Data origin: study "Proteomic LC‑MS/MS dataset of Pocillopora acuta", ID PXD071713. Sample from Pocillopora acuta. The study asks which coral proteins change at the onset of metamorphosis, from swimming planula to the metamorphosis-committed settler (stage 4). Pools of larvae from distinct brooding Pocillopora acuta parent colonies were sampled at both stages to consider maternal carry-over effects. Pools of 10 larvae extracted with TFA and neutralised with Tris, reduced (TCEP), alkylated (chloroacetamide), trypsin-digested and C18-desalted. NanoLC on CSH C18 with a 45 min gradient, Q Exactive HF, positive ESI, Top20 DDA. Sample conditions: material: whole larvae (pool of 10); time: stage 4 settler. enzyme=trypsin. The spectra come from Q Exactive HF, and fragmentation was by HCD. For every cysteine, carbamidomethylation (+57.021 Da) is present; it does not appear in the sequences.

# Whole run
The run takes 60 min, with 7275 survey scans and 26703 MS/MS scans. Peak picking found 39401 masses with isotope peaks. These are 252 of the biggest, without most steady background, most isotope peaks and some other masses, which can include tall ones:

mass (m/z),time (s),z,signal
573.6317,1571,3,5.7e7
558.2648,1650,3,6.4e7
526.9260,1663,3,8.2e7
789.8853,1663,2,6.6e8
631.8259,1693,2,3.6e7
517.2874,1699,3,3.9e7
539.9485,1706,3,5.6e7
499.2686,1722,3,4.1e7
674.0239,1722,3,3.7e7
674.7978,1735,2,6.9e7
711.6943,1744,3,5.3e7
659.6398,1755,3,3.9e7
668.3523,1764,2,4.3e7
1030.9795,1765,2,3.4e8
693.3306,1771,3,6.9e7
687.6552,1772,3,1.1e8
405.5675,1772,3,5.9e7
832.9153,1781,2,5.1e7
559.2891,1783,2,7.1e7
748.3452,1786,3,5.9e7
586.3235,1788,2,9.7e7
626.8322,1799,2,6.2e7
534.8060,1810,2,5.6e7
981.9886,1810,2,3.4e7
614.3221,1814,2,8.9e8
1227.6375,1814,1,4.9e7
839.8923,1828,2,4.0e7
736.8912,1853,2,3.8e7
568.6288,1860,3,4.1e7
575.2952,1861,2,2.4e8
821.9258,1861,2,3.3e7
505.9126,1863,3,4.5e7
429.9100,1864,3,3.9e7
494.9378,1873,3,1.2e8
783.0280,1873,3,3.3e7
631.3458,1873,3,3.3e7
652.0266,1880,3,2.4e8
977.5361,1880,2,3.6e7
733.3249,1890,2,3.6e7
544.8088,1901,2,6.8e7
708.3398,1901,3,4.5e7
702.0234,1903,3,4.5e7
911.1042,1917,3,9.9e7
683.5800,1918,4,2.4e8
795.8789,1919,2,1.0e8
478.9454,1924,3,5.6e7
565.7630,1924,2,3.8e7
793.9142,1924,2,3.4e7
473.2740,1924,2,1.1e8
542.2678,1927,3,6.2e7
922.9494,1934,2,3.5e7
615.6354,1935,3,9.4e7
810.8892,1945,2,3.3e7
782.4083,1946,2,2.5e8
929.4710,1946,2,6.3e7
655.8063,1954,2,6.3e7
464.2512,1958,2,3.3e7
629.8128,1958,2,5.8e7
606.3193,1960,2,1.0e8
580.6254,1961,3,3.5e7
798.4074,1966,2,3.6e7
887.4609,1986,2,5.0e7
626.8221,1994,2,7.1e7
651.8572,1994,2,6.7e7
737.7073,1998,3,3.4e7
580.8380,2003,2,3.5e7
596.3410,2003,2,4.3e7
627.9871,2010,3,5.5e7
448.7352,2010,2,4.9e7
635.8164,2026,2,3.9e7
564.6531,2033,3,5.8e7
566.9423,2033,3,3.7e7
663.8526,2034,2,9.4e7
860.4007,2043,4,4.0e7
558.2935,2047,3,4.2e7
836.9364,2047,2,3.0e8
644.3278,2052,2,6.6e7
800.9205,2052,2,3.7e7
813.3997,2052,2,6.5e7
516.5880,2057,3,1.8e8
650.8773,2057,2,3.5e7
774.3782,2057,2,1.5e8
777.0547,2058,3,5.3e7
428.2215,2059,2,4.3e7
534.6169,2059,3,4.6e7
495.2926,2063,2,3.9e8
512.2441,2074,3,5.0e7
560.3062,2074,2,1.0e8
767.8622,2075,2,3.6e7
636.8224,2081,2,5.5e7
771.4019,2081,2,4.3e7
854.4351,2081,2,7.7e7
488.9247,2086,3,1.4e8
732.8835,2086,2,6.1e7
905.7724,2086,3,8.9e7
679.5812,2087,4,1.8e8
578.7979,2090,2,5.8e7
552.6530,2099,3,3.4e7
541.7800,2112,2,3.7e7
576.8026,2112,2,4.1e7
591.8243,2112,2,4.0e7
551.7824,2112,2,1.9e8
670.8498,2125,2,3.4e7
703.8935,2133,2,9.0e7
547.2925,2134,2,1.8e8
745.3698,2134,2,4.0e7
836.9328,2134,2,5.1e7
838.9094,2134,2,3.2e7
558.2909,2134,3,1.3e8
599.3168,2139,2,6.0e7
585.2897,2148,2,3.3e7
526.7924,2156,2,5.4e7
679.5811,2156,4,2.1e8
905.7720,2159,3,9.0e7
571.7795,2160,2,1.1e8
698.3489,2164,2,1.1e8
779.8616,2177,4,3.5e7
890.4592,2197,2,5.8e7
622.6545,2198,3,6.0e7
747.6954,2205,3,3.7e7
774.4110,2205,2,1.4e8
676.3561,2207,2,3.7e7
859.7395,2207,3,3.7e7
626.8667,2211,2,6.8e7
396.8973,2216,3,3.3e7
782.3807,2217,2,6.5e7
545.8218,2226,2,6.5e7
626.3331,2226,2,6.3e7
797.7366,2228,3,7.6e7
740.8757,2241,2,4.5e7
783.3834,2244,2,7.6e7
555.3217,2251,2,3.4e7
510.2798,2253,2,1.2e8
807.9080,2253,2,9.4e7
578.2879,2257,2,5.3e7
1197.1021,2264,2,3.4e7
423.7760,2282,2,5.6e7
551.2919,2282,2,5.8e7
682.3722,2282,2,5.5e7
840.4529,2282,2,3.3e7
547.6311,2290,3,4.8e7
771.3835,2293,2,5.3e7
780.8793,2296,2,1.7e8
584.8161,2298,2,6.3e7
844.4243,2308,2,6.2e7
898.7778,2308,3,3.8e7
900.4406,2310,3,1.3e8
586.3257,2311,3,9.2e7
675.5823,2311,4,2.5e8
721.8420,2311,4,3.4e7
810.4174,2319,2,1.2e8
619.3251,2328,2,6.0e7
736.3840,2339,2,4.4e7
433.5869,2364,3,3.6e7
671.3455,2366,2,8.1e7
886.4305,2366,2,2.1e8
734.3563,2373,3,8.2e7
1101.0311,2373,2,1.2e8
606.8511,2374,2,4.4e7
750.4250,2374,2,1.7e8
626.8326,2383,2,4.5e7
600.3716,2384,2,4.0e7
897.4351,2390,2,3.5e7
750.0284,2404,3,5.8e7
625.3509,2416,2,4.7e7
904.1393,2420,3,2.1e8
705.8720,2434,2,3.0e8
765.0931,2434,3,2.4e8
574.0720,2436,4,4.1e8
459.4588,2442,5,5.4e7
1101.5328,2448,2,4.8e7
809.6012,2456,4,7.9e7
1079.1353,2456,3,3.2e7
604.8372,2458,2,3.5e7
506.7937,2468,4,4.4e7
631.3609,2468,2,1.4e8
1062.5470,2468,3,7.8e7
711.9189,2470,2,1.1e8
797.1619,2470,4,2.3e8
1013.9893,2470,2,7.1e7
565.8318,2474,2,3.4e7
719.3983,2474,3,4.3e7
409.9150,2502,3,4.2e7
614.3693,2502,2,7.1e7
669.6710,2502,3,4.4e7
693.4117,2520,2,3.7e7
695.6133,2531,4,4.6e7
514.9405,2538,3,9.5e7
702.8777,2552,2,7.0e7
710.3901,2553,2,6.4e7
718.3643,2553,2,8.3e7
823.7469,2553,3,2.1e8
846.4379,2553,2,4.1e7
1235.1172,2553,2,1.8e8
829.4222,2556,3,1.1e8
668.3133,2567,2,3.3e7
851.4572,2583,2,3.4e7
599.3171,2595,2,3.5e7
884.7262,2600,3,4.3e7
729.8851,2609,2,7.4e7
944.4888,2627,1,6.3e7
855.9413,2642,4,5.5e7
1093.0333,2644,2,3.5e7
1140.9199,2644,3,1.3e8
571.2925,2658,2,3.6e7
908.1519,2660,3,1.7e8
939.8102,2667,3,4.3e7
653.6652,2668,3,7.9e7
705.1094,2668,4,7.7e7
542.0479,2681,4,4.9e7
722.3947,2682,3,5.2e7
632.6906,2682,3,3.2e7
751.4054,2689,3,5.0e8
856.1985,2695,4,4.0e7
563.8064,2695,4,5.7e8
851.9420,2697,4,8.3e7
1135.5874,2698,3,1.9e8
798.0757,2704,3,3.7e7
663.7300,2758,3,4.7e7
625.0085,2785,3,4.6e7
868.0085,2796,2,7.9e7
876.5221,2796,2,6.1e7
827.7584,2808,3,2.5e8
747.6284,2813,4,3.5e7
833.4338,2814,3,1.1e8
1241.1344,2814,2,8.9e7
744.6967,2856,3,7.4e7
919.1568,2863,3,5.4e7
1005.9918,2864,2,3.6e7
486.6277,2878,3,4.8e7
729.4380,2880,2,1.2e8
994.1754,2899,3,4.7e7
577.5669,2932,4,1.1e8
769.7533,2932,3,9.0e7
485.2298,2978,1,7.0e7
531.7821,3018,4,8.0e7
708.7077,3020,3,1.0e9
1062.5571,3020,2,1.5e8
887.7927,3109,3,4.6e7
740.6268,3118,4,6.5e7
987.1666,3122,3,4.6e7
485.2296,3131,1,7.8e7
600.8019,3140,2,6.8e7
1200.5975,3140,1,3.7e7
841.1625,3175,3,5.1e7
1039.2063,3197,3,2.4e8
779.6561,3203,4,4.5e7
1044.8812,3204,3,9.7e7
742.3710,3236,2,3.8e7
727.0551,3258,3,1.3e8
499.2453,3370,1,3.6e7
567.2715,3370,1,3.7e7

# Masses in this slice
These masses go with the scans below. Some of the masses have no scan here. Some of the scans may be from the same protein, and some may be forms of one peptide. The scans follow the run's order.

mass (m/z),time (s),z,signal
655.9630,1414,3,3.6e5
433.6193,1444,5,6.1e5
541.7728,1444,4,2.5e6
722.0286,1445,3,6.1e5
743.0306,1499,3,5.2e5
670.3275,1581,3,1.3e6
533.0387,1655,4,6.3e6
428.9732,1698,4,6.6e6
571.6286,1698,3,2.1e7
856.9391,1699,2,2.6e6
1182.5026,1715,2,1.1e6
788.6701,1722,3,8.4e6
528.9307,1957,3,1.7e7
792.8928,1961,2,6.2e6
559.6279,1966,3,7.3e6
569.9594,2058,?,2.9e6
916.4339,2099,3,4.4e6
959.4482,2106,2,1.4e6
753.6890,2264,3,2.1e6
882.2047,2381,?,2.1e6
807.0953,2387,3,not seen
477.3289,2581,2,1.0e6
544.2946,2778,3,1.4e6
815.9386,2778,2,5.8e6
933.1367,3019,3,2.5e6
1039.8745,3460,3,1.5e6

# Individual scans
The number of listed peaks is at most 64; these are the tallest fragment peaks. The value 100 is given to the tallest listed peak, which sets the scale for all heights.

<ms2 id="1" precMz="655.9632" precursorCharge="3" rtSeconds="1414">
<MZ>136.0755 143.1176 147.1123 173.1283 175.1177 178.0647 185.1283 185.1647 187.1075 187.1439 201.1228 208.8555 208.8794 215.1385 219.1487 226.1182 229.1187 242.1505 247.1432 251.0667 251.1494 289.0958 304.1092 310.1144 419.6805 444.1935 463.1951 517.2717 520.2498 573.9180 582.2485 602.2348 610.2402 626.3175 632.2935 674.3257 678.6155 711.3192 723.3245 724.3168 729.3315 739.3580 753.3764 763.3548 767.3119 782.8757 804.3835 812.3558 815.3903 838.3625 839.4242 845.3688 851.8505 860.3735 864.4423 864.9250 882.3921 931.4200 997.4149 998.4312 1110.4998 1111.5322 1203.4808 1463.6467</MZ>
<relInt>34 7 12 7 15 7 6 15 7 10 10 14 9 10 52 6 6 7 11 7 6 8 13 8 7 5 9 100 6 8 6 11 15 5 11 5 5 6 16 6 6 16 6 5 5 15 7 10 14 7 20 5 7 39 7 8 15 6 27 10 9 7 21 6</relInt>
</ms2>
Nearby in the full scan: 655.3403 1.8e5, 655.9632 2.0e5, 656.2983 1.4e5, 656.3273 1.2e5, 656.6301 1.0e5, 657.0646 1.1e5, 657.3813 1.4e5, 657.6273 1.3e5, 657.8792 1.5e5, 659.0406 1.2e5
Assigned peaks: 175.1177 (y1+ +R) | 517.2717 (y5+) | 632.2935 (y6+ +D) | 882.3921 (y8+ +SY) | 997.4149 (y9+ +D) | 1110.4998 (y10+ +I) | 860.3735 (y15++) | 573.9180 (y15+++) | 247.1432 (b2+ +FV) | 723.3245 (y13-NH3++) | 851.8505 (y15-NH3++) | 838.3625 (b7-H2O+) | 419.6805 (b7-H2O++) | 219.1487 (a2+) | 201.1228 (internal ID-CO) | 229.1187 (internal ID) | 251.1494 (internal HI) | 610.2402 (internal PCTNH) | 136.0755 (imm. Y)
Putative peptide: FVPCTNHIDSYDPSTGR (fairly confident, 90%)

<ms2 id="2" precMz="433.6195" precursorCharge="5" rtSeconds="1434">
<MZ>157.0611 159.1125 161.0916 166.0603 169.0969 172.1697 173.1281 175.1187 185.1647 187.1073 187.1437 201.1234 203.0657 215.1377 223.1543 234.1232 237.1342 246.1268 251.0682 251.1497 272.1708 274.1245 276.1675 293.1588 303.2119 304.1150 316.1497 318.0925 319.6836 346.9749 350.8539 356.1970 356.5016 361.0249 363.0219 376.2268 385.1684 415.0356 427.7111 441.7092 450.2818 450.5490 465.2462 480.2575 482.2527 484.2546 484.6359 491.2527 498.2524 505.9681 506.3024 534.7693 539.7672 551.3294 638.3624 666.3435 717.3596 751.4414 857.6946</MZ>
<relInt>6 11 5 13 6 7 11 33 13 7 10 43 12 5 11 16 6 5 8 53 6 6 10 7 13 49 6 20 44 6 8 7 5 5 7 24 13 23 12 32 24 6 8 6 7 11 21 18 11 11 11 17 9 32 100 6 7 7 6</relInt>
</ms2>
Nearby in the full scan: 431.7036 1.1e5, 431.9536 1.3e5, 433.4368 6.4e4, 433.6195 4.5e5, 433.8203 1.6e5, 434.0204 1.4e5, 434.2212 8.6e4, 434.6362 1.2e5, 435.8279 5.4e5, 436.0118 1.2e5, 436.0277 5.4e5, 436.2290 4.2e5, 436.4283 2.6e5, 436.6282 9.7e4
Assigned peaks: 175.1187 (y1+ +R) | 303.2119 (y2+ +K) | 450.2818 (y3+ +F) | 551.3294 (y4+ +T) | 276.1675 (y4++) | 638.3624 (y5+ +S) | 319.6836 (y5++) | 751.4414 (y6+ +I) | 376.2268 (y6++) | 491.2527 (y8++ +DD) | 534.7693 (y9++ +S) | 251.1497 (b2+ +IH) | 465.2462 (b4+ +VD) | 441.7092 (b7++ +KEC) | 498.2524 (b8++ +L) | 482.2527 (y8-H2O++) | 539.7672 (b9-H2O++) | 223.1543 (a2+) | 173.1281 (internal IS-CO) | 187.1437 (internal LT-CO) | 201.1234 (internal IS) | 203.0657 (internal SD) | 215.1377 (internal LT) | 237.1342 (internal HV) | 304.1150 (internal TSD) | 316.1497 (internal DIS) | 318.0925 (internal SDD) | 480.2575 (internal HVDK)
Putative peptide: IHVDKECLTSDDISTFKR (confident, 99%)

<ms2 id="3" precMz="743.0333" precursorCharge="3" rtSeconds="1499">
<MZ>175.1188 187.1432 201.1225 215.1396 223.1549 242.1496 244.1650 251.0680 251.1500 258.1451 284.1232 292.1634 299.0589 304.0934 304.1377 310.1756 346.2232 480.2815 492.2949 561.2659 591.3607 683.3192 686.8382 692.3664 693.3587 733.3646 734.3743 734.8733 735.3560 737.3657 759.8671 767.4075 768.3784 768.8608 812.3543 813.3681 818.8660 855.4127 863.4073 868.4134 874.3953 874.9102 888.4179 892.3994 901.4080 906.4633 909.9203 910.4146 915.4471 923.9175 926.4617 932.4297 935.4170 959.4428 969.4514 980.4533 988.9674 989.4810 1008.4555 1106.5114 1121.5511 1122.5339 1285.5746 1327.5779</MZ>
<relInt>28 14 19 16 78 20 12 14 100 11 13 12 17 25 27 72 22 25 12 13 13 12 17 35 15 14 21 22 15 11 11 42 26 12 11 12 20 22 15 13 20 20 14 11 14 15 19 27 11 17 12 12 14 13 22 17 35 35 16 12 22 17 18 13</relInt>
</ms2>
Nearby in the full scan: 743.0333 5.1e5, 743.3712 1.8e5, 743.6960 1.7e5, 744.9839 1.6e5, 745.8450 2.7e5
Assigned peaks: 310.1756 (y2+ +YK) | 480.2815 (y4+ +AV) | 692.3664 (y6+ +PD) | 855.4127 (y7+ +Y) | 969.4514 (y8+ +N) | 1106.5114 (y9+ +H) | 818.8660 (y14++) | 868.4134 (y15++ +V) | 932.4297 (y16++ +Q) | 988.9674 (y17++ +L) | 251.1500 (b2+ +HL) | 492.2949 (b4+ +LQ) | 591.3607 (b5+ +V) | 906.4633 (b8+ +GEE) | 1121.5511 (b10+ +TN) | 686.8382 (b12++ +HN) | 768.3784 (b13++ +Y) | 874.3953 (b15++ +PD) | 909.9203 (b16++ +A) | 959.4428 (b17++ +V) | 292.1634 (y2-H2O+) | 923.9175 (y16-NH3++) | 980.4533 (y17-NH3++) | 346.2232 (b3-H2O+) | 759.8671 (b13-NH3++) | 901.4080 (b16-NH3++) | 223.1549 (a2+) | 737.3657 (precursor-NH3+++) | 242.1496 (internal LQ) | 284.1232 (internal PDA) | 910.4146 (b16++ 13C)
Putative peptide: HLLQVGEETNHNYPDAVYK (confident, 99%)

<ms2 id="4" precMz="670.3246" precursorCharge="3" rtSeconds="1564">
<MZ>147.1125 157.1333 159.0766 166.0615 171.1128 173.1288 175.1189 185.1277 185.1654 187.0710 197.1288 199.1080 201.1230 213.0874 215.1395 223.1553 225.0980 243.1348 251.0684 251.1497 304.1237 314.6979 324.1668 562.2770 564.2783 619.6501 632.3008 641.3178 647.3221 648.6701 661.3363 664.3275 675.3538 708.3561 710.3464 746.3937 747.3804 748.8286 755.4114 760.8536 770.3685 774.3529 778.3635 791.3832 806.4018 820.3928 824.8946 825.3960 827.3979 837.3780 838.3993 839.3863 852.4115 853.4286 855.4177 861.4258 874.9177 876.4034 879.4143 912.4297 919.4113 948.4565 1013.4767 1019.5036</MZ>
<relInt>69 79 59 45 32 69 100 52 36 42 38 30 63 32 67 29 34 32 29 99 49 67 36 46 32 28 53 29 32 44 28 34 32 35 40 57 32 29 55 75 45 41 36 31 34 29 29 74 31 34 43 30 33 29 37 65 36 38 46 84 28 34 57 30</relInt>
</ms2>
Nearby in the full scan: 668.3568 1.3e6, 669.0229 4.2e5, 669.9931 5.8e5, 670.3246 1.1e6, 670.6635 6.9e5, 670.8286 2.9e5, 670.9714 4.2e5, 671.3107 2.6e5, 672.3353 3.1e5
Assigned peaks: 147.1125 (y1+ +K) | 825.3960 (y7+) | 912.4297 (y8+ +S) | 1013.4767 (y9+ +T) | 879.4143 (y15++) | 632.3008 (y16+++ +H) | 251.1497 (b2+ +IH) | 223.1553 (a2+)
Putative peptide: IHVDKECLTSDDISTFK picked at isotope +1 (leaning, 75%) or anything else (doubtful, 25%)

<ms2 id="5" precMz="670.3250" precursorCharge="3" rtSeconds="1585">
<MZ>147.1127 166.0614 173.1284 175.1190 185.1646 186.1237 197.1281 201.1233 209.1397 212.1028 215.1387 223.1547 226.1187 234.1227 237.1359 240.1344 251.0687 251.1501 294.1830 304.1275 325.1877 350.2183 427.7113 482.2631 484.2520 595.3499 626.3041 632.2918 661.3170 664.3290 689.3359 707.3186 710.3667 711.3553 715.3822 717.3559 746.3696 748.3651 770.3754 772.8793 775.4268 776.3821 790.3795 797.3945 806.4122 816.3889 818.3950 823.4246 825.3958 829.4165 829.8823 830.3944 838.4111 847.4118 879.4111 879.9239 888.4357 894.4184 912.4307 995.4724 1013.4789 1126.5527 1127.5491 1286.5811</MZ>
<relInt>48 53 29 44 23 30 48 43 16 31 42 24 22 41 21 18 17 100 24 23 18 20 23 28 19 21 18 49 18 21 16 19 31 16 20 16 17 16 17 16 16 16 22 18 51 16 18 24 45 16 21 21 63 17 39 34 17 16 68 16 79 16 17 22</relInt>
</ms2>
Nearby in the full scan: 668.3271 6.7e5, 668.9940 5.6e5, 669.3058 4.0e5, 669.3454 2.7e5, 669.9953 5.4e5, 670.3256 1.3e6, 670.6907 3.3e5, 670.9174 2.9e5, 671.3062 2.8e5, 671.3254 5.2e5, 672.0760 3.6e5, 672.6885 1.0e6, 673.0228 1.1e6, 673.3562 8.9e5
Assigned peaks: 147.1127 (y1+ +K) | 294.1830 (y2+ +F) | 482.2631 (y4+ +ST) | 595.3499 (y5+ +I) | 710.3667 (y6+ +D) | 825.3958 (y7+ +D) | 912.4307 (y8+ +S) | 1013.4789 (y9+ +T) | 1126.5527 (y10+ +L) | 1286.5811 (y11+ +C) | 829.8823 (y14++ +DKE) | 879.4111 (y15++ +V) | 251.1501 (b2+ +IH) | 350.2183 (b3+ +V) | 707.3186 (b12++) | 894.4184 (y8-H2O+) | 995.4724 (y9-H2O+) | 223.1547 (a2+) | 664.3290 (precursor-NH3+++) | 1127.5491 (y10+ 13C)
Putative peptide: IHVDKECLTSDDISTFK picked at isotope +1 (confident, 99%)

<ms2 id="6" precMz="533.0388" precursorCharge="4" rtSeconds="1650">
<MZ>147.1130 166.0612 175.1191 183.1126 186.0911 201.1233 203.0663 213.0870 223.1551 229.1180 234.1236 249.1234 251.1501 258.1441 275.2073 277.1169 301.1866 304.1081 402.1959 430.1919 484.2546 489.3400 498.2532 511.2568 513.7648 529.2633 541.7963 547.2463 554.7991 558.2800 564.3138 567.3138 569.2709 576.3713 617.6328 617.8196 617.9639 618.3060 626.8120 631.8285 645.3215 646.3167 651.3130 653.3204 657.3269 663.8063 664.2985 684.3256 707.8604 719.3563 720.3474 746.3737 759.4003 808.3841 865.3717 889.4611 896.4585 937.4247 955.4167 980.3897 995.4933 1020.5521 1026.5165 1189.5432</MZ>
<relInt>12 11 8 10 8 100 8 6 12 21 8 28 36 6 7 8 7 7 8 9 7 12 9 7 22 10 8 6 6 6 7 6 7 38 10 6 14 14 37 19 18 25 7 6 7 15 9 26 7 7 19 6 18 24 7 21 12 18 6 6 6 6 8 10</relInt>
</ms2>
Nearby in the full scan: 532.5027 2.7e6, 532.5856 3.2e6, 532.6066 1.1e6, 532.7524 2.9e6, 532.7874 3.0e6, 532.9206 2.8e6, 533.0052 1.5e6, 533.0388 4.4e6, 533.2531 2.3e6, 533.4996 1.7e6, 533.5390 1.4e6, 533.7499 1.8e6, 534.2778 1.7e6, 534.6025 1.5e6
Assigned peaks: 147.1130 (y1+ +K) | 275.2073 (y2+ +K) | 489.3400 (y4+ +TL) | 576.3713 (y5+ +S) | 1020.5521 (y9+) | 251.1501 (b2+ +IH) | 995.4933 (b8+) | 498.2532 (b8++) | 554.7991 (b9++ +L) | 720.3474 (b12++ +SED) | 759.4003 (y13-H2O++) | 223.1551 (a2+)
Putative peptide: IHVDKECLLSEDISTLKK picked at isotope +1 (fairly confident, 90%)

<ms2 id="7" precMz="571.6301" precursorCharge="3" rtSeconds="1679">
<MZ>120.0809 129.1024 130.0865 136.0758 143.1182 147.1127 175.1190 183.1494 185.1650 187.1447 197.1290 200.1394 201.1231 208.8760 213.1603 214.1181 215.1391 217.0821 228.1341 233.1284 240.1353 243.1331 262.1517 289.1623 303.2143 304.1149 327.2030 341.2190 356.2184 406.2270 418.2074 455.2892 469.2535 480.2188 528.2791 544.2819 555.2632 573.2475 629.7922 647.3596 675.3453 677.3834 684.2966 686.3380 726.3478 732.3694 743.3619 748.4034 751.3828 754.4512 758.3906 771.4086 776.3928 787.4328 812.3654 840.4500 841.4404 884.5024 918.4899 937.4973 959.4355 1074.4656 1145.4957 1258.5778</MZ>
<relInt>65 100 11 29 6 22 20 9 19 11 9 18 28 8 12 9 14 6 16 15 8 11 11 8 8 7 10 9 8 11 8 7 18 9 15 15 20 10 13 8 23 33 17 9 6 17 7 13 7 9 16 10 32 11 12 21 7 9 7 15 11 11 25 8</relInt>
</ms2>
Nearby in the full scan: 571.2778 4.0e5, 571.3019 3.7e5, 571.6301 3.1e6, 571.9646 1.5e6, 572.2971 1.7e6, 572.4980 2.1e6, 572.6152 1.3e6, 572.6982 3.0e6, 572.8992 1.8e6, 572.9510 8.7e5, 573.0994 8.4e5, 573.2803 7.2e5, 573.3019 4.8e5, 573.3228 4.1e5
Assigned peaks: 175.1190 (y1+ +R) | 289.1623 (y2+ +N) | 418.2074 (y3+ +E) | 555.2632 (y4+ +H) | 684.2966 (y5+ +E) | 812.3654 (y6+ +Q) | 959.4355 (y7+ +F) | 480.2188 (y7++) | 1074.4656 (y8+ +D) | 1145.4957 (y9+ +A) | 573.2475 (y9++) | 1258.5778 (y10+ +L) | 629.7922 (y10++) | 686.3380 (y11++ +L) | 743.3619 (y12++ +N) | 455.2892 (b4+) | 754.4512 (b7+ +LAD) | 884.5024 (b8-NH3+) | 327.2030 (internal VNL) | 341.2190 (internal NLL) | 120.0809 (imm. F)
Putative peptide: KVNLLADFQEHENR (confident, 99%)
Probable second peptide in the scan: LREEFTPYGTITSAK, charge 3, m/z 571.63; its peaks: 147.1127 (y1+) | 406.2270 (y4+) | 528.2791 (b4+) | 675.3453 (b5+) | 677.3834 (y7+) | 776.3928 (b6+) | 840.4500 (y8+) | 937.4973 (y9+)

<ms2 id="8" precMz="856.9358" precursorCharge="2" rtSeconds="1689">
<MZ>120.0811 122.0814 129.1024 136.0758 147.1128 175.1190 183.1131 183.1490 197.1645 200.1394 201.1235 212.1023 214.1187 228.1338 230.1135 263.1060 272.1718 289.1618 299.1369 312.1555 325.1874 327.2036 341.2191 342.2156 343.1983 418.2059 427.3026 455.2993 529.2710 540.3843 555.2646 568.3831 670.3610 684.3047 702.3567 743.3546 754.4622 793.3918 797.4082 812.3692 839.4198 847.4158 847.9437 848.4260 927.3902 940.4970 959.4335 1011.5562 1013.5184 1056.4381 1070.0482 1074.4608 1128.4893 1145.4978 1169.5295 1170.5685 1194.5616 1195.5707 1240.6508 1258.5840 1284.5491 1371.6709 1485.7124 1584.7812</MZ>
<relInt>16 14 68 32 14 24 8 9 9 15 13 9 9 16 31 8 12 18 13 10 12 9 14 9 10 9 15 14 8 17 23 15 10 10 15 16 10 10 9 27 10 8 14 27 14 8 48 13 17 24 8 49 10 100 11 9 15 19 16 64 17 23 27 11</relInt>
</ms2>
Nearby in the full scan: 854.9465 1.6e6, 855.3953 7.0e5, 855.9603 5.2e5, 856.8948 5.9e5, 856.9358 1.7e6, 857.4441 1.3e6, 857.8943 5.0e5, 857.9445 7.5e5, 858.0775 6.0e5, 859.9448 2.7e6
The same neutral mass as scan 7, at another charge and at about the same time. The peaks in common include scan 7's y4+, y5+, y6+, y7+, y8+, y9+, y10+ and y12++.
Assigned peaks: 175.1190 (y1+ +R) | 289.1618 (y2+ +N) | 418.2059 (y3+ +E) | 555.2646 (y4+ +H) | 684.3047 (y5+ +E) | 812.3692 (y6+ +Q) | 959.4335 (y7+ +F) | 1074.4608 (y8+ +D) | 1145.4978 (y9+ +A) | 1258.5840 (y10+ +L) | 1371.6709 (y11+ +L) | 1485.7124 (y12+ +N) | 743.3546 (y12++) | 1584.7812 (y13+ +V) | 342.2156 (b3+ +KVN) | 455.2993 (b4+ +L) | 568.3831 (b5+ +L) | 325.1874 (b3-NH3+) | 1011.5562 (b9-H2O+) | 427.3026 (a4+) | 540.3843 (a5+) | 847.9437 (precursor-H2O++) | 848.4260 (precursor-NH3++) | 200.1394 (internal NL-CO) | 214.1187 (internal VN) | 228.1338 (internal NL) | 327.2036 (internal VNL) | 341.2191 (internal NLL) | 120.0811 (imm. F)
Putative peptide: KVNLLADFQEHENR (confident, 99%)

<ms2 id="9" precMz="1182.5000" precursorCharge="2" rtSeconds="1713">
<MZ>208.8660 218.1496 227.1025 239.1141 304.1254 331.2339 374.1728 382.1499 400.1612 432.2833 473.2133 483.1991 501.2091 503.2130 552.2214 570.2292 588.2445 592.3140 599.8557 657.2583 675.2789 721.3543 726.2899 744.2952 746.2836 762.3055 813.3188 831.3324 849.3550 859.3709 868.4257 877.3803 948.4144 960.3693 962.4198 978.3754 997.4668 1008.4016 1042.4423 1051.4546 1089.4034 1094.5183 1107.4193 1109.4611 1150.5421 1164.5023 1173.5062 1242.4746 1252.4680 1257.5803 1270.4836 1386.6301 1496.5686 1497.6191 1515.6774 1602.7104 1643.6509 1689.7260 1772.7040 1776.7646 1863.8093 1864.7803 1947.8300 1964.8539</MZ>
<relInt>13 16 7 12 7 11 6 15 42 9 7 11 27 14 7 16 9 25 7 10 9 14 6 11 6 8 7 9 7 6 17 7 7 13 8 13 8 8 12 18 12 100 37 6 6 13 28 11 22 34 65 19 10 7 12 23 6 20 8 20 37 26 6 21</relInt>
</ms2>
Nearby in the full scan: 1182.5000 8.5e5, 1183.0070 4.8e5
Assigned peaks: 218.1496 (y2+ +AK) | 331.2339 (y3+ +L) | 432.2833 (y4+ +T) | 592.3140 (y5+ +C) | 721.3543 (y6+ +E) | 868.4257 (y7+ +F) | 997.4668 (y8+ +E) | 1094.5183 (y9+ +P) | 1257.5803 (y10+ +Y) | 1386.6301 (y11+ +E) | 1515.6774 (y12+ +E) | 1602.7104 (y13+ +S) | 1689.7260 (y14+ +S) | 1776.7646 (y15+ +S) | 1863.8093 (y16+ +S) | 1964.8539 (y17+ +T) | 1051.4546 (y18++ +H) | 400.1612 (b3+ +FDH) | 501.2091 (b4+ +T) | 588.2445 (b5+ +S) | 675.2789 (b6+ +S) | 762.3055 (b7+ +S) | 978.3754 (b9+ +SE) | 1107.4193 (b10+ +E) | 1270.4836 (b11+ +Y) | 1496.5686 (b13+ +PE) | 1643.6509 (b14+ +F) | 1772.7040 (b15+ +E) | 1109.4611 (b19++) | 1947.8300 (y17-NH3+) | 1042.4423 (y18-H2O++) | 382.1499 (b3-H2O+) | 483.1991 (b4-H2O+) | 570.2292 (b5-H2O+) | 657.2583 (b6-H2O+) | 744.2952 (b7-H2O+) | 831.3324 (b8-H2O+) | 960.3693 (b9-H2O+) | 1089.4034 (b10-H2O+) | 1252.4680 (b11-H2O+) | 813.3188 (b14-H2O++) | 473.2133 (a4+) | 1173.5062 (precursor-H2O++) | 227.1025 (internal PE) | 239.1141 (internal HT) | 374.1728 (internal PEF) | 503.2130 (internal PEFE)
Putative peptide: FDHTSSSSEEYPEFECTLAK (confident, 99%)

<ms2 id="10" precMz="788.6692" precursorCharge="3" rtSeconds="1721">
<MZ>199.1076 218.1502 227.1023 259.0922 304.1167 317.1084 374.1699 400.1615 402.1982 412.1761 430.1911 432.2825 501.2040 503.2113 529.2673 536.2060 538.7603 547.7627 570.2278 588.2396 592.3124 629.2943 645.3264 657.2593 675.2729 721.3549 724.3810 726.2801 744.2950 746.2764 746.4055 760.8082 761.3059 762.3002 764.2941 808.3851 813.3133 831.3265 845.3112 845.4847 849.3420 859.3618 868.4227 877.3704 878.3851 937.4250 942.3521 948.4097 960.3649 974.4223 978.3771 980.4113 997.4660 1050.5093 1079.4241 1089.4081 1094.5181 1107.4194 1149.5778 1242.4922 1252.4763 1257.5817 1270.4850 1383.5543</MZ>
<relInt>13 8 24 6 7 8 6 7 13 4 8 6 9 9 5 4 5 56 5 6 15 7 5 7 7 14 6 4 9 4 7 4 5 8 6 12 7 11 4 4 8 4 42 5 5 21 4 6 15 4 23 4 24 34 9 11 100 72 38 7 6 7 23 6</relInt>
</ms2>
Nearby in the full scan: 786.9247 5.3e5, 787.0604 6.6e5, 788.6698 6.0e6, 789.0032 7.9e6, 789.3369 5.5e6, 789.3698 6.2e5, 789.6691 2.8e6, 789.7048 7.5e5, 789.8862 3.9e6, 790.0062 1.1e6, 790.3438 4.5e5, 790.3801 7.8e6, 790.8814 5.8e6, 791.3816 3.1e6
Same neutral mass as scan 9, at another charge and at about the same time. Recurring here: that scan's y2+, y4+, y5+, y6+, y7+, y8+, y9+ and y10+.
Assigned peaks: 218.1502 (y2+ +AK) | 432.2825 (y4+ +TL) | 592.3124 (y5+ +C) | 721.3549 (y6+ +E) | 868.4227 (y7+ +F) | 997.4660 (y8+ +E) | 1094.5181 (y9+ +P) | 547.7627 (y9++) | 1257.5817 (y10+ +Y) | 629.2943 (y10++) | 400.1615 (b3+ +FDH) | 501.2040 (b4+ +T) | 588.2396 (b5+ +S) | 675.2729 (b6+ +S) | 762.3002 (b7+ +S) | 849.3420 (b8+ +S) | 978.3771 (b9+ +E) | 1107.4194 (b10+ +E) | 1270.4850 (b11+ +Y) | 538.7603 (y9-H2O++) | 570.2278 (b5-H2O+) | 657.2593 (b6-H2O+) | 744.2950 (b7-H2O+) | 831.3265 (b8-H2O+) | 960.3649 (b9-H2O+) | 1089.4081 (b10-H2O+) | 1252.4763 (b11-H2O+) | 1079.4241 (a10+) | 1242.4922 (a11+) | 199.1076 (internal PE-CO) | 227.1023 (internal PE) | 259.0922 (internal EE) | 374.1699 (internal PEF) | 503.2113 (internal PEFE) | 764.2941 (internal PEFECT)
Putative peptide: FDHTSSSSEEYPEFECTLAK (confident, 99%)

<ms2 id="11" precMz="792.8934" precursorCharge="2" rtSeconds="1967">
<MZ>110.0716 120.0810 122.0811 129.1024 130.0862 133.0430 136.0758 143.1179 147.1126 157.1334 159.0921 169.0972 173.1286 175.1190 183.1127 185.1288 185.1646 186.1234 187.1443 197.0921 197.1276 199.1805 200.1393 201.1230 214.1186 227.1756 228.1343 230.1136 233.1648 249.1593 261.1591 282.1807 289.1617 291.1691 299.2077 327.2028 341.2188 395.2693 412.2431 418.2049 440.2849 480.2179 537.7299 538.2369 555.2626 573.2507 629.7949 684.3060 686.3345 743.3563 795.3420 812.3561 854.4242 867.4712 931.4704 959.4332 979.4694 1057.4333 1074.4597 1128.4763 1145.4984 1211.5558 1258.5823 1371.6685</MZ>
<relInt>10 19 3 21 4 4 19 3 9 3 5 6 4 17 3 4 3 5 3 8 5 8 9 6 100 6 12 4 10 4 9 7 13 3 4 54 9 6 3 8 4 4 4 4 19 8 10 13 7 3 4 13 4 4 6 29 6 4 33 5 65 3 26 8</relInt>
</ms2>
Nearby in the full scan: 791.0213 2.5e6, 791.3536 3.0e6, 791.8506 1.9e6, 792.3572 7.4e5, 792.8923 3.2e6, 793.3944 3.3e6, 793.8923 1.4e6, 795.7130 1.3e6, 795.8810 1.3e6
Relative to scan 8, the neutral mass is about 128.08 Da lighter. Shared peaks include scan 8's y4+, y5+, y7+, y8+, y9+, y10+, y11+ and y12++.
Assigned peaks: 175.1190 (y1+ +R) | 289.1617 (y2+ +N) | 418.2049 (y3+ +E) | 555.2626 (y4+ +H) | 684.3060 (y5+ +E) | 959.4332 (y7+ +FQ) | 480.2179 (y7++) | 1074.4597 (y8+ +D) | 537.7299 (y8++) | 1145.4984 (y9+ +A) | 573.2507 (y9++) | 1258.5823 (y10+ +L) | 629.7949 (y10++) | 1371.6685 (y11+ +L) | 686.3345 (y11++) | 743.3563 (y12++ +N) | 214.1186 (b2+ +VN) | 327.2028 (b3+ +L) | 440.2849 (b4+ +L) | 538.2369 (y4-NH3+) | 795.3420 (y6-NH3+) | 1057.4333 (y8-NH3+) | 1128.4763 (y9-NH3+) | 197.0921 (b2-NH3+) | 186.1234 (a2+) | 299.2077 (a3+) | 157.1334 (internal LA-CO) | 185.1288 (internal LA) | 199.1805 (internal LL-CO) | 200.1393 (internal NL-CO) | 227.1756 (internal LL) | 228.1343 (internal NL) | 341.2188 (internal NLL) | 110.0716 (imm. H) | 120.0810 (imm. F)
Putative peptide: VNLLADFQEHENR (confident, 99%)

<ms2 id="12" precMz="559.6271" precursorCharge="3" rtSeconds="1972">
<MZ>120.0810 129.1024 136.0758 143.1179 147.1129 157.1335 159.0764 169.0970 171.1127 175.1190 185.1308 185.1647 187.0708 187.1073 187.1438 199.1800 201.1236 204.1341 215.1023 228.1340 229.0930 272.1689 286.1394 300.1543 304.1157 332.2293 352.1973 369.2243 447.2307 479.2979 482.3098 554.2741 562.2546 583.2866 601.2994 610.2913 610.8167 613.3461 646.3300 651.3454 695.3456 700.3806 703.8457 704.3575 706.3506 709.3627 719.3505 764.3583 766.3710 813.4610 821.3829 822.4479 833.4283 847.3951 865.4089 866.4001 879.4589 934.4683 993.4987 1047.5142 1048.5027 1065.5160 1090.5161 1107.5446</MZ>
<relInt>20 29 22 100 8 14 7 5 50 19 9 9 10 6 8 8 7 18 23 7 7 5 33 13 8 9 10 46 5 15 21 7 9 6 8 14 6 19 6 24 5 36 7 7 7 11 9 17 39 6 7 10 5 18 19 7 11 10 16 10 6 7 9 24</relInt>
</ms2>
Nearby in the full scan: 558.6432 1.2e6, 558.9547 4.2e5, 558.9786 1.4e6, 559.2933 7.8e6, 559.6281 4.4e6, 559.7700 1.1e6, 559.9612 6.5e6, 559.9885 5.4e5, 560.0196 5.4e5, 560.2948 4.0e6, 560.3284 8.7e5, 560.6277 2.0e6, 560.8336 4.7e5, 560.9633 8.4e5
Assigned peaks: nothing assigned
Putative peptide: none found

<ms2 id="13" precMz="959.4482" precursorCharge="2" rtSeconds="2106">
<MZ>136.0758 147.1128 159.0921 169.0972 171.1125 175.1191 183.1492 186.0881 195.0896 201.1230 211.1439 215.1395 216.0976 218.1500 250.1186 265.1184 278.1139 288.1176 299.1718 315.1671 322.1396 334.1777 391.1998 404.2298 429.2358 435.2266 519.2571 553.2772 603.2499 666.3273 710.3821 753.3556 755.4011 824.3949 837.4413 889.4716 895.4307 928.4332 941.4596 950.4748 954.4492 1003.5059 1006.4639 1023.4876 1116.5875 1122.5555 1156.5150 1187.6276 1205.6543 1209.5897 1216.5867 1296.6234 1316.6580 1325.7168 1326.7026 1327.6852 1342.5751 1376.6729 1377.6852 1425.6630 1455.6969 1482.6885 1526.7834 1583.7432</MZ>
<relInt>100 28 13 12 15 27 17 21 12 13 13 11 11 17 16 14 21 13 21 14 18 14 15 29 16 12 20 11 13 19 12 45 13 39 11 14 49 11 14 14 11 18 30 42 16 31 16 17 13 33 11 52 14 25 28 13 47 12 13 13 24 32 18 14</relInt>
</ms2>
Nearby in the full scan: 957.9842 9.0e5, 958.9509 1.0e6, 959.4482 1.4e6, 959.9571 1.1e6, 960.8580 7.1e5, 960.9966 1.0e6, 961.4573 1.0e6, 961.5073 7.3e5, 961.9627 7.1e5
Assigned peaks: 175.1191 (y1+ +R) | 710.3821 (y6+) | 954.4492 (y8+ +ED) | 1156.5150 (y10+ +SD) | 1342.5751 (y12+ +GE) | 201.1230 (b2+ +VT) | 315.1671 (b3+ +N)
Putative peptide: VTNFLGESDEDTFSVTR picked at isotope +1 (fairly confident, 85%) or anything else (doubtful, 15%)

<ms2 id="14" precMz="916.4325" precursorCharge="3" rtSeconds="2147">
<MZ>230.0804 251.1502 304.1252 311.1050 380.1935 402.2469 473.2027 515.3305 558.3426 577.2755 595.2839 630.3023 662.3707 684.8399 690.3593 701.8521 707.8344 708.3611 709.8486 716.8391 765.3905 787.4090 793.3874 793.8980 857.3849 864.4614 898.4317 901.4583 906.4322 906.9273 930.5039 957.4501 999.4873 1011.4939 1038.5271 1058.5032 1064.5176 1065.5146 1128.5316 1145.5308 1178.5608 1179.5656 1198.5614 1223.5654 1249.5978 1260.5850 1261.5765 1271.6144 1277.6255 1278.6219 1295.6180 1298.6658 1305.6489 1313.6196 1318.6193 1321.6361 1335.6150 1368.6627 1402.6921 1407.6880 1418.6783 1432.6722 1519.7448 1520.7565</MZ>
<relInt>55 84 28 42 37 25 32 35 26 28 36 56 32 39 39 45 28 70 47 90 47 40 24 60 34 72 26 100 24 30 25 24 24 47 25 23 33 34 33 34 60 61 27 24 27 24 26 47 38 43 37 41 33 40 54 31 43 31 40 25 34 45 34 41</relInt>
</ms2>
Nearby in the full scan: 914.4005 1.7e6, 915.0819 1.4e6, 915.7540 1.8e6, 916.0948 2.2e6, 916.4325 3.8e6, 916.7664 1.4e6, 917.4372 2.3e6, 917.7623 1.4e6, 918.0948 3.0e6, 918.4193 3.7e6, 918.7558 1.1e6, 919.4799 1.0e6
Assigned peaks: 1368.6627 (y10+) | 684.8399 (y10++) | 906.9273 (y14++) | 898.4317 (y14-NH3++)
Putative peptide: ELN[Deamidated]YTEALKNDSFGWVRM[Oxidation]CQIR (doubtful, 15%) or ELNYTEALKN[Deamidated]DSFGWVRM[Oxidation]CQIR (doubtful, 10%) or anything else (leaning, 75%)

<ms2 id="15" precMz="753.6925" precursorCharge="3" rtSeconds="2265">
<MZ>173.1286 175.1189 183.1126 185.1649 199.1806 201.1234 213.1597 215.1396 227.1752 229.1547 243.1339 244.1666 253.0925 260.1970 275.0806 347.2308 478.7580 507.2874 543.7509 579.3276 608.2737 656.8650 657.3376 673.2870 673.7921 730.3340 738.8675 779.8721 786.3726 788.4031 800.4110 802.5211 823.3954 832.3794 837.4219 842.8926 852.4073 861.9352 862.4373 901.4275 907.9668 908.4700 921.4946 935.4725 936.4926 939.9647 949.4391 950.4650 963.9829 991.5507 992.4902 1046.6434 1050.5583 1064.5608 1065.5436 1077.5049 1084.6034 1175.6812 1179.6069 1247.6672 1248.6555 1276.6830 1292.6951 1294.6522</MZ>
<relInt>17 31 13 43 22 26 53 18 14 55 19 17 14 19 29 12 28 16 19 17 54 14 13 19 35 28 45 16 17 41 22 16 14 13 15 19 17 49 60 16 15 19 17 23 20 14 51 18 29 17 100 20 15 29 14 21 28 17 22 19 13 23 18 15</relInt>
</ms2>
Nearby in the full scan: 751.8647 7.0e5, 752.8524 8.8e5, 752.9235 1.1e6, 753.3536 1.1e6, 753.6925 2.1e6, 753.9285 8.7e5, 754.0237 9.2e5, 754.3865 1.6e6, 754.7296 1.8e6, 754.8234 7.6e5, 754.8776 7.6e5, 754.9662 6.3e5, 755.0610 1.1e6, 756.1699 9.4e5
Assigned peaks: 175.1189 (y1+ +R) | 800.4110 (y7+) | 478.7580 (y8++ +R) | 657.3376 (y11++ +ELD) | 738.8675 (y12++ +Y) | 788.4031 (y13++ +V) | 861.9352 (y14++ +F) | 935.4725 (y15++ +F) | 963.9829 (y16++ +G) | 992.4902 (y17++ +G) | 275.0806 (b2+ +NC) | 862.4373 (y14++ 13C)
Putative peptide: NCGGFFVYELDRPPACSLR picked at isotope +1 (confident, 99%)

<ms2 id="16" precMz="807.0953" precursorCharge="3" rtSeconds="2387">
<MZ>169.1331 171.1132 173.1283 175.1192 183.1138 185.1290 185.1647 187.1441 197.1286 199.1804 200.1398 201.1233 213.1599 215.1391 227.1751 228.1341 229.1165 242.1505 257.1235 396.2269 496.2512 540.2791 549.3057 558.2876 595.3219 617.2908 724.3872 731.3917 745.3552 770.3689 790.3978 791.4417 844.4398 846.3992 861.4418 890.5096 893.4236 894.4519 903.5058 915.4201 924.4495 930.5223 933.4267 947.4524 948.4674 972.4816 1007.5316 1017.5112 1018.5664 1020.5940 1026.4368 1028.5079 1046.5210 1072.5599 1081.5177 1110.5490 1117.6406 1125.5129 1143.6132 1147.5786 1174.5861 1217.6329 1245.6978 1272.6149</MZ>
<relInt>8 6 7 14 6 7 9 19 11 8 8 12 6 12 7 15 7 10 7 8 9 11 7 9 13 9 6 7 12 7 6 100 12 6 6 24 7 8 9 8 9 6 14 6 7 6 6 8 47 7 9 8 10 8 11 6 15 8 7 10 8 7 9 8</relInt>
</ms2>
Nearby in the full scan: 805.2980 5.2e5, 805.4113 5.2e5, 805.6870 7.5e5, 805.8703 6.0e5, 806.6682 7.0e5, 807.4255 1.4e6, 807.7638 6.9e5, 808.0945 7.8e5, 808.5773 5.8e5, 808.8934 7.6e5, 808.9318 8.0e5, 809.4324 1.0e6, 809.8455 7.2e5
Assigned peaks: 175.1192 (y1+ +R) | 496.2512 (y4+ +SYA) | 595.3219 (y5+ +V) | 791.4417 (y7+ +PV) | 396.2269 (y7++) | 890.5096 (y8+ +V) | 1018.5664 (y9+ +Q) | 1117.6406 (y10+ +V) | 1245.6978 (y11+ +Q) | 185.1290 (b2+ +LA) | 558.2876 (b7+) | 770.3689 (b9+ +PD) | 933.4267 (b10+ +Y) | 1046.5210 (b11+ +L) | 1174.5861 (b12+ +Q) | 540.2791 (b7-H2O+) | 915.4201 (b10-H2O+) | 1028.5079 (b11-H2O+) | 169.1331 (internal VP-CO) | 197.1286 (internal VP) | 200.1398 (internal QV-CO) | 228.1341 (internal QV) | 242.1505 (internal LQ) | 257.1235 (internal QQ) | 617.2908 (internal PDYLQ) | 745.3552 (internal PDYLQQ)
Putative peptide: LASGGATPDYLQQVQVPVVSYAR (confident, 99%)

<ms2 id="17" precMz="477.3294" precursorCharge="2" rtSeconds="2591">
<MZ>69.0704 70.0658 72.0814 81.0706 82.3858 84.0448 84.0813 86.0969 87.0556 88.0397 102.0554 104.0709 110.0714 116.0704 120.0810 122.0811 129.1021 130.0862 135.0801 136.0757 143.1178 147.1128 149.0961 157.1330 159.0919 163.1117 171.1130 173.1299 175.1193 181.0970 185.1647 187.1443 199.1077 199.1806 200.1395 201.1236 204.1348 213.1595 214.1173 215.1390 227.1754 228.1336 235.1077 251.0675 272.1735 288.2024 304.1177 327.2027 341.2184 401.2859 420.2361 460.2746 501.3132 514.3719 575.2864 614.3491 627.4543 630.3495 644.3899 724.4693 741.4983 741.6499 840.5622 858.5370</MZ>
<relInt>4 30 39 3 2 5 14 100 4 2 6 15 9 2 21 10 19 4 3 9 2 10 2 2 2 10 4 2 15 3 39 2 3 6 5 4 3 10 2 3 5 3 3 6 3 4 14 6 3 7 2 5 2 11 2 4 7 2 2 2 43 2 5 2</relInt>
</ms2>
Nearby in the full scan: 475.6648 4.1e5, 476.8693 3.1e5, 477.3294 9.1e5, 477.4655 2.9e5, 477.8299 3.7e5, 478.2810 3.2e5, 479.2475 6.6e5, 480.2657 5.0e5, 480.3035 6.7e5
Assigned peaks: 175.1193 (y1+ +R) | 288.2024 (y2+ +L) | 401.2859 (y3+ +L) | 514.3719 (y4+ +L) | 627.4543 (y5+ +L) | 741.4983 (y6+ +N) | 840.5622 (y7+ +V) | 213.1595 (b2+ +LV) | 327.2027 (b3+ +N) | 724.4693 (y6-NH3+) | 185.1647 (a2+) | 199.1806 (internal LL-CO) | 200.1395 (internal NL-CO) | 214.1173 (internal VN) | 227.1754 (internal LL) | 228.1336 (internal NL) | 341.2184 (internal NLL) | 72.0814 (imm. V) | 86.0969 (imm. L/I) | 87.0556 (imm. N)
Putative peptide: LVNLLLLR (confident, 99%)

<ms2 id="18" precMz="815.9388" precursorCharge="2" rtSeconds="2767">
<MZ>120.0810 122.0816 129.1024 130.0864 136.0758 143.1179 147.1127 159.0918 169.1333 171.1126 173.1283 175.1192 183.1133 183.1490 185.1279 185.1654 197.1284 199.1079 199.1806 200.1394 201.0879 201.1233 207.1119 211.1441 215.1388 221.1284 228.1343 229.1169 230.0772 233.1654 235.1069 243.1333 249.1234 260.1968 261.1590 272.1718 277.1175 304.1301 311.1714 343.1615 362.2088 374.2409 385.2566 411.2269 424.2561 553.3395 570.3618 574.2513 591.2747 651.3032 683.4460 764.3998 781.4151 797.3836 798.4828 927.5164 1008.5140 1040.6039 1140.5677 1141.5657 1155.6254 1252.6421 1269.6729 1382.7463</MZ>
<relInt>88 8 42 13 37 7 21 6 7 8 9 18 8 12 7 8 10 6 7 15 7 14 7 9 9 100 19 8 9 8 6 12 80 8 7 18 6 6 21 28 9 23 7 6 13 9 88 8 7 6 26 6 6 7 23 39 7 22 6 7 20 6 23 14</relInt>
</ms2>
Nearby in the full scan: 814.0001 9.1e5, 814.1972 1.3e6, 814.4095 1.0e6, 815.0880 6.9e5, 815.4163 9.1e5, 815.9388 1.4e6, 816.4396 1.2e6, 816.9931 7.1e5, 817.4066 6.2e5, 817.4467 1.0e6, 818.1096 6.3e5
Assigned peaks: 147.1127 (y1+ +K) | 260.1968 (y2+ +I) | 374.2409 (y3+ +N) | 570.3618 (y5+ +PV) | 683.4460 (y6+ +L) | 798.4828 (y7+ +D) | 927.5164 (y8+ +E) | 1040.6039 (y9+ +L) | 1155.6254 (y10+ +D) | 1269.6729 (y11+ +N) | 1382.7463 (y12+ +L) | 249.1234 (b2+ +TF) | 362.2088 (b3+ +L) | 591.2747 (b5+ +ND) | 129.1024 (y1-H2O+) | 130.0864 (y1-NH3+) | 553.3395 (y5-NH3+) | 1252.6421 (y11-NH3+) | 574.2513 (b5-NH3+) | 1140.5677 (b10-H2O+) | 221.1284 (a2+) | 169.1333 (internal PV-CO) | 183.1490 (internal LP-CO) | 197.1284 (internal PV) | 200.1394 (internal LN-CO) | 201.1233 (internal DL-CO) | 211.1441 (internal LP) | 215.1388 (internal LE-CO) | 228.1343 (internal LN) | 229.1169 (internal DL) | 230.0772 (internal ND) | 233.1654 (internal FL-CO) | 243.1333 (internal LE) | 261.1590 (internal FL) | 311.1714 (internal PVN) | 343.1615 (internal LND) | 424.2561 (internal LPVN) | 120.0810 (imm. F) | 1141.5657 (b10-H2O+ 13C)
Putative peptide: TFLNDLEDLPVNIK (confident, 99%)

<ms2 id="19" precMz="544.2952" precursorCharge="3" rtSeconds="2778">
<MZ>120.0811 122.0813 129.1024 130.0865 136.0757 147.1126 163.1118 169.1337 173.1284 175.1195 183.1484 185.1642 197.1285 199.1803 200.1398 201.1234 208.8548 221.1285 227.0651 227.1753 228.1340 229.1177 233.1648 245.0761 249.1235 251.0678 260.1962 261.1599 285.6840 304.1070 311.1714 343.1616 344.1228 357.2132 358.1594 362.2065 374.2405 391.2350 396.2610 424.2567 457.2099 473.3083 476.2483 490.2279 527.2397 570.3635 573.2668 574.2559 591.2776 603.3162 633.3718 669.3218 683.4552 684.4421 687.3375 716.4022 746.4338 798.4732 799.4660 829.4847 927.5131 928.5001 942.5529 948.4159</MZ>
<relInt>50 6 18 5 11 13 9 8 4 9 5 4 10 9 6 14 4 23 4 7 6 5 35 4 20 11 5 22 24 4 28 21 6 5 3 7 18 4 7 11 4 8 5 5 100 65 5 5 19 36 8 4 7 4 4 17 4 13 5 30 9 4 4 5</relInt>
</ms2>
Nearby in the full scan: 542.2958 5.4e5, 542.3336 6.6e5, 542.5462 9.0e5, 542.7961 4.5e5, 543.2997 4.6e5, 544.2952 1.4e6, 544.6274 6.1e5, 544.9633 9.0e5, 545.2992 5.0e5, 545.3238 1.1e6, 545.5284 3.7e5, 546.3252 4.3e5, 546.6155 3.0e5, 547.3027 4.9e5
Same neutral mass as scan 18, at another charge and at about the same time. The peaks in common include that scan's b3+, b5+, y1+, y2+, y3+, y5+, y7+ and y8+.
Assigned peaks: 147.1126 (y1+ +K) | 260.1962 (y2+ +I) | 374.2405 (y3+ +N) | 473.3083 (y4+ +V) | 570.3635 (y5+ +P) | 285.6840 (y5++) | 798.4732 (y7+ +DL) | 927.5131 (y8+ +E) | 249.1235 (b2+ +TF) | 362.2065 (b3+ +L) | 476.2483 (b4+ +N) | 591.2776 (b5+ +D) | 129.1024 (y1-H2O+) | 130.0865 (y1-NH3+) | 357.2132 (y3-NH3+) | 573.2668 (b5-H2O+) | 574.2559 (b5-NH3+) | 687.3375 (b6-NH3+) | 221.1285 (a2+) | 311.1714 (internal PVN) | 343.1616 (internal LND) | 358.1594 (internal DLE) | 424.2567 (internal LPVN) | 490.2279 (internal FLND) | 120.0811 (imm. F)
Putative peptide: TFLNDLEDLPVNIK (confident, 99%)

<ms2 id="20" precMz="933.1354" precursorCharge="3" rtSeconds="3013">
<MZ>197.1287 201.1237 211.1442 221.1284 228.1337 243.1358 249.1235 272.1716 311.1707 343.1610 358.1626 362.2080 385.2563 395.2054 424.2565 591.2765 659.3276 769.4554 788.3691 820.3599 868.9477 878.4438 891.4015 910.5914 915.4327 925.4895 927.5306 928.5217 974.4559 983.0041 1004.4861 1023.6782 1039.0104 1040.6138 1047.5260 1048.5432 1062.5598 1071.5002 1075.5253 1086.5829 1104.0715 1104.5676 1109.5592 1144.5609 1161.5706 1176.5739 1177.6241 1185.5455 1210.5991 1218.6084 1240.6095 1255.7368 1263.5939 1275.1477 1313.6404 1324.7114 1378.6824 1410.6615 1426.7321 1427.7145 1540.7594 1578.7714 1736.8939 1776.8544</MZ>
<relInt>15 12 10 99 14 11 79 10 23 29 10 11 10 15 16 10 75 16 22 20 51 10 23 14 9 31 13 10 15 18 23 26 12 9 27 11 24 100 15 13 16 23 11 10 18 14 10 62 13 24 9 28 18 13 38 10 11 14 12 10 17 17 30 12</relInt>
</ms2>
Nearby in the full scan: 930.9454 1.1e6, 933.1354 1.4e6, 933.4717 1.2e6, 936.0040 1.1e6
Compared with scan 19, this peptide measures about 1166.52 Da heavier. The peaks in common include that scan's b2+, b3+ and b5+. Moved by the same mass, divided by the ion's charge: scan 19's y1+ to 1313.6404 (y10+ here), y2+ to 1426.7321 (y11+ here), y3+ to 1540.7594 (y12+ here), y5+ to 1736.8939 (y14+ here), y5++ to 868.9477 (y14++ here).
Assigned peaks: 659.3276 (y5+) | 788.3691 (y6+ +E) | 974.4559 (y7+ +W) | 1071.5002 (y8+ +P) | 1185.5455 (y9+ +N) | 1313.6404 (y10+ +K) | 1426.7321 (y11+ +I) | 1540.7594 (y12+ +N) | 1736.8939 (y14+ +PV) | 868.9477 (y14++) | 925.4895 (y15++ +L) | 983.0041 (y16++ +D) | 1047.5260 (y17++ +E) | 1104.0715 (y18++ +L) | 1161.5706 (y19++ +D) | 1218.6084 (y20++ +N) | 1275.1477 (y21++ +L) | 249.1235 (b2+ +TF) | 362.2080 (b3+ +L) | 591.2765 (b5+ +ND) | 1039.0104 (y17-NH3++) | 1240.6095 (b11-NH3+) | 1109.5592 (b19-H2O++) | 1210.5991 (b21-NH3++) | 221.1284 (a2+) | 197.1287 (internal PV) | 211.1442 (internal LP) | 228.1337 (internal LN) | 243.1358 (internal LE) | 311.1707 (internal PVN) | 343.1610 (internal LND) | 358.1626 (internal DLE) | 424.2565 (internal LPVN) | 1104.5676 (y18++ 13C)
Putative peptide: TFLNDLEDLPVNIKNPWEPNSWR (confident, 99%)
Probable second peptide in the scan: KVVAAAVTLGIPTPAFSTALAFYDGYR, charge 3, m/z 933.84; its peaks: 395.2054 (y3+) | 820.3599 (y6+) | 891.4015 (y7+) | 1004.4861 (y8+) | 1075.5253 (y9+) | 1176.5739 (y10+) | 1578.7714 (y14+) | 1776.8544 (y16+)

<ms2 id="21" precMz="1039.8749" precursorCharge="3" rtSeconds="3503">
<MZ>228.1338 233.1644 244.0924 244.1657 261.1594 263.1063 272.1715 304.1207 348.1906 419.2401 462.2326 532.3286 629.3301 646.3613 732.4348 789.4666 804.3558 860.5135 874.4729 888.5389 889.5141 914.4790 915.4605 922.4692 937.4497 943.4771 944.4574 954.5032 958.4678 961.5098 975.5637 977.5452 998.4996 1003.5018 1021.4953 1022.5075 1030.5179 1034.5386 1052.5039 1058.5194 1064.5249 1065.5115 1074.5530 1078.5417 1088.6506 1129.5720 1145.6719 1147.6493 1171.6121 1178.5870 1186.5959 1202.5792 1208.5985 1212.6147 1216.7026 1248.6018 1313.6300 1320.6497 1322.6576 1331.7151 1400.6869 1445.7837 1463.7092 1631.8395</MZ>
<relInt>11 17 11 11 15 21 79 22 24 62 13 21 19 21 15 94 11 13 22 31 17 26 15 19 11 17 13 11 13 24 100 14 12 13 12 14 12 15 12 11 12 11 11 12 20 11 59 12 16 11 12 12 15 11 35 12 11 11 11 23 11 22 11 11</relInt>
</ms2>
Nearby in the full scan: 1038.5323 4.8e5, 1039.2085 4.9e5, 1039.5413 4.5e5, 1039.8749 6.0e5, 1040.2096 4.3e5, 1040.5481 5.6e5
Assigned peaks: nothing assigned
Putative peptide: no peptide assigned

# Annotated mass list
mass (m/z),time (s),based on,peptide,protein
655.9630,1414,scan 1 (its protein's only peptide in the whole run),FVPCTNHIDSYDPSTGR,Aldehyde dehydrogenase domain-containing protein (A0A3M6TQS8) (rests on one peptide)
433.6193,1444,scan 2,IHVDKECLTSDDISTFKR,MACPF domain-containing protein (A0AAU9W1B8)
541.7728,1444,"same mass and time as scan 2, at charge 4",IHVDKECLTSDDISTFKR,MACPF domain-containing protein (A0AAU9W1B8)
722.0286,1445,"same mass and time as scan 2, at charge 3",IHVDKECLTSDDISTFKR,MACPF domain-containing protein (A0AAU9W1B8)
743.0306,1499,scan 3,HLLQVGEETNHNYPDAVYK,Uncharacterized protein (A0AAU9WJN9)
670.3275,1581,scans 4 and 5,IHVDKECLTSDDISTFK picked at isotope +1,MACPF domain-containing protein (A0AAU9W1B8)
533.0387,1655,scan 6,IHVDKECLLSEDISTLKK picked at isotope +1,a variant or close relative of MACPF domain-containing protein (A0AAU9W1B8)
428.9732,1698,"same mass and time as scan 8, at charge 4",KVNLLADFQEHENR,MACPF domain-containing protein (A0AAU9W1B8)
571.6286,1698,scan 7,KVNLLADFQEHENR,MACPF domain-containing protein (A0AAU9W1B8)
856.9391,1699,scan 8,KVNLLADFQEHENR,MACPF domain-containing protein (A0AAU9W1B8)
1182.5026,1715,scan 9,FDHTSSSSEEYPEFECTLAK,a variant or close relative of MACPF domain-containing protein (A0AAU9W1B8)
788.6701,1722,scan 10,FDHTSSSSEEYPEFECTLAK,a variant or close relative of MACPF domain-containing protein (A0AAU9W1B8)
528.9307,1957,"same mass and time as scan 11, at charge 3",VNLLADFQEHENR,MACPF domain-containing protein (A0AAU9W1B8)
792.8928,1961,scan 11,VNLLADFQEHENR,MACPF domain-containing protein (A0AAU9W1B8)
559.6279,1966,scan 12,no label,-
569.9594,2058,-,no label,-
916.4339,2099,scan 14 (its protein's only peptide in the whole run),ELN[Deamidated]YTEALKNDSFGWVRM[Oxidation]CQIR (only a guess),"Uncharacterized protein (A0A3M6UHC8), if the peptide is right (rests on one peptide)"
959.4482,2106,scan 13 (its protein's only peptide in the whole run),VTNFLGESDEDTFSVTR picked at isotope +1,Uncharacterized protein (A0A3M6UHC8) (rests on one peptide)
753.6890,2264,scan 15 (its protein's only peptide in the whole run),NCGGFFVYELDRPPACSLR picked at isotope +1,Peptidase S1 domain-containing protein (A0A3M6U6H2) (rests on one peptide)
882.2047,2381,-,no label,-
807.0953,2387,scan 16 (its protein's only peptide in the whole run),LASGGATPDYLQQVQVPVVSYAR,Peptidase S1 domain-containing protein (A0A3M6U6H2) (rests on one peptide)
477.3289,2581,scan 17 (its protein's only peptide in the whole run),LVNLLLLR,Uncharacterized protein (A0A3M6UHC8) (rests on one peptide)
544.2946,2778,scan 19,TFLNDLEDLPVNIK,MACPF domain-containing protein (A0AAU9W1B8)
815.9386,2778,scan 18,TFLNDLEDLPVNIK,MACPF domain-containing protein (A0AAU9W1B8)
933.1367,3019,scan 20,TFLNDLEDLPVNIKNPWEPNSWR,MACPF domain-containing protein (A0AAU9W1B8)
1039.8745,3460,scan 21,no label,-

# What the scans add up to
- Scans 2, 5, 6, 7, 8, 9, 10, 11, 18, 19 and 20: 8 peptides of MACPF domain-containing protein (PMEA_00025444, A0AAU9W1B8, Pocillopora meandrina) or of its close relatives. Scan 4 may belong here too.
- Scans 13 and 17: 2 peptides of Uncharacterized protein (pdam_00014229, A0A3M6UHC8, Pocillopora damicornis). These scans cover residues 1075-1082 and 1631-1647 of its 2617 residues. Scan 14 may belong here too.
- Scans 15 and 16: 2 peptides of Peptidase S1 domain-containing protein (pdam_00011234, A0A3M6U6H2, Pocillopora damicornis). These scans cover residues 360-378 and 682-704 of its 784 residues.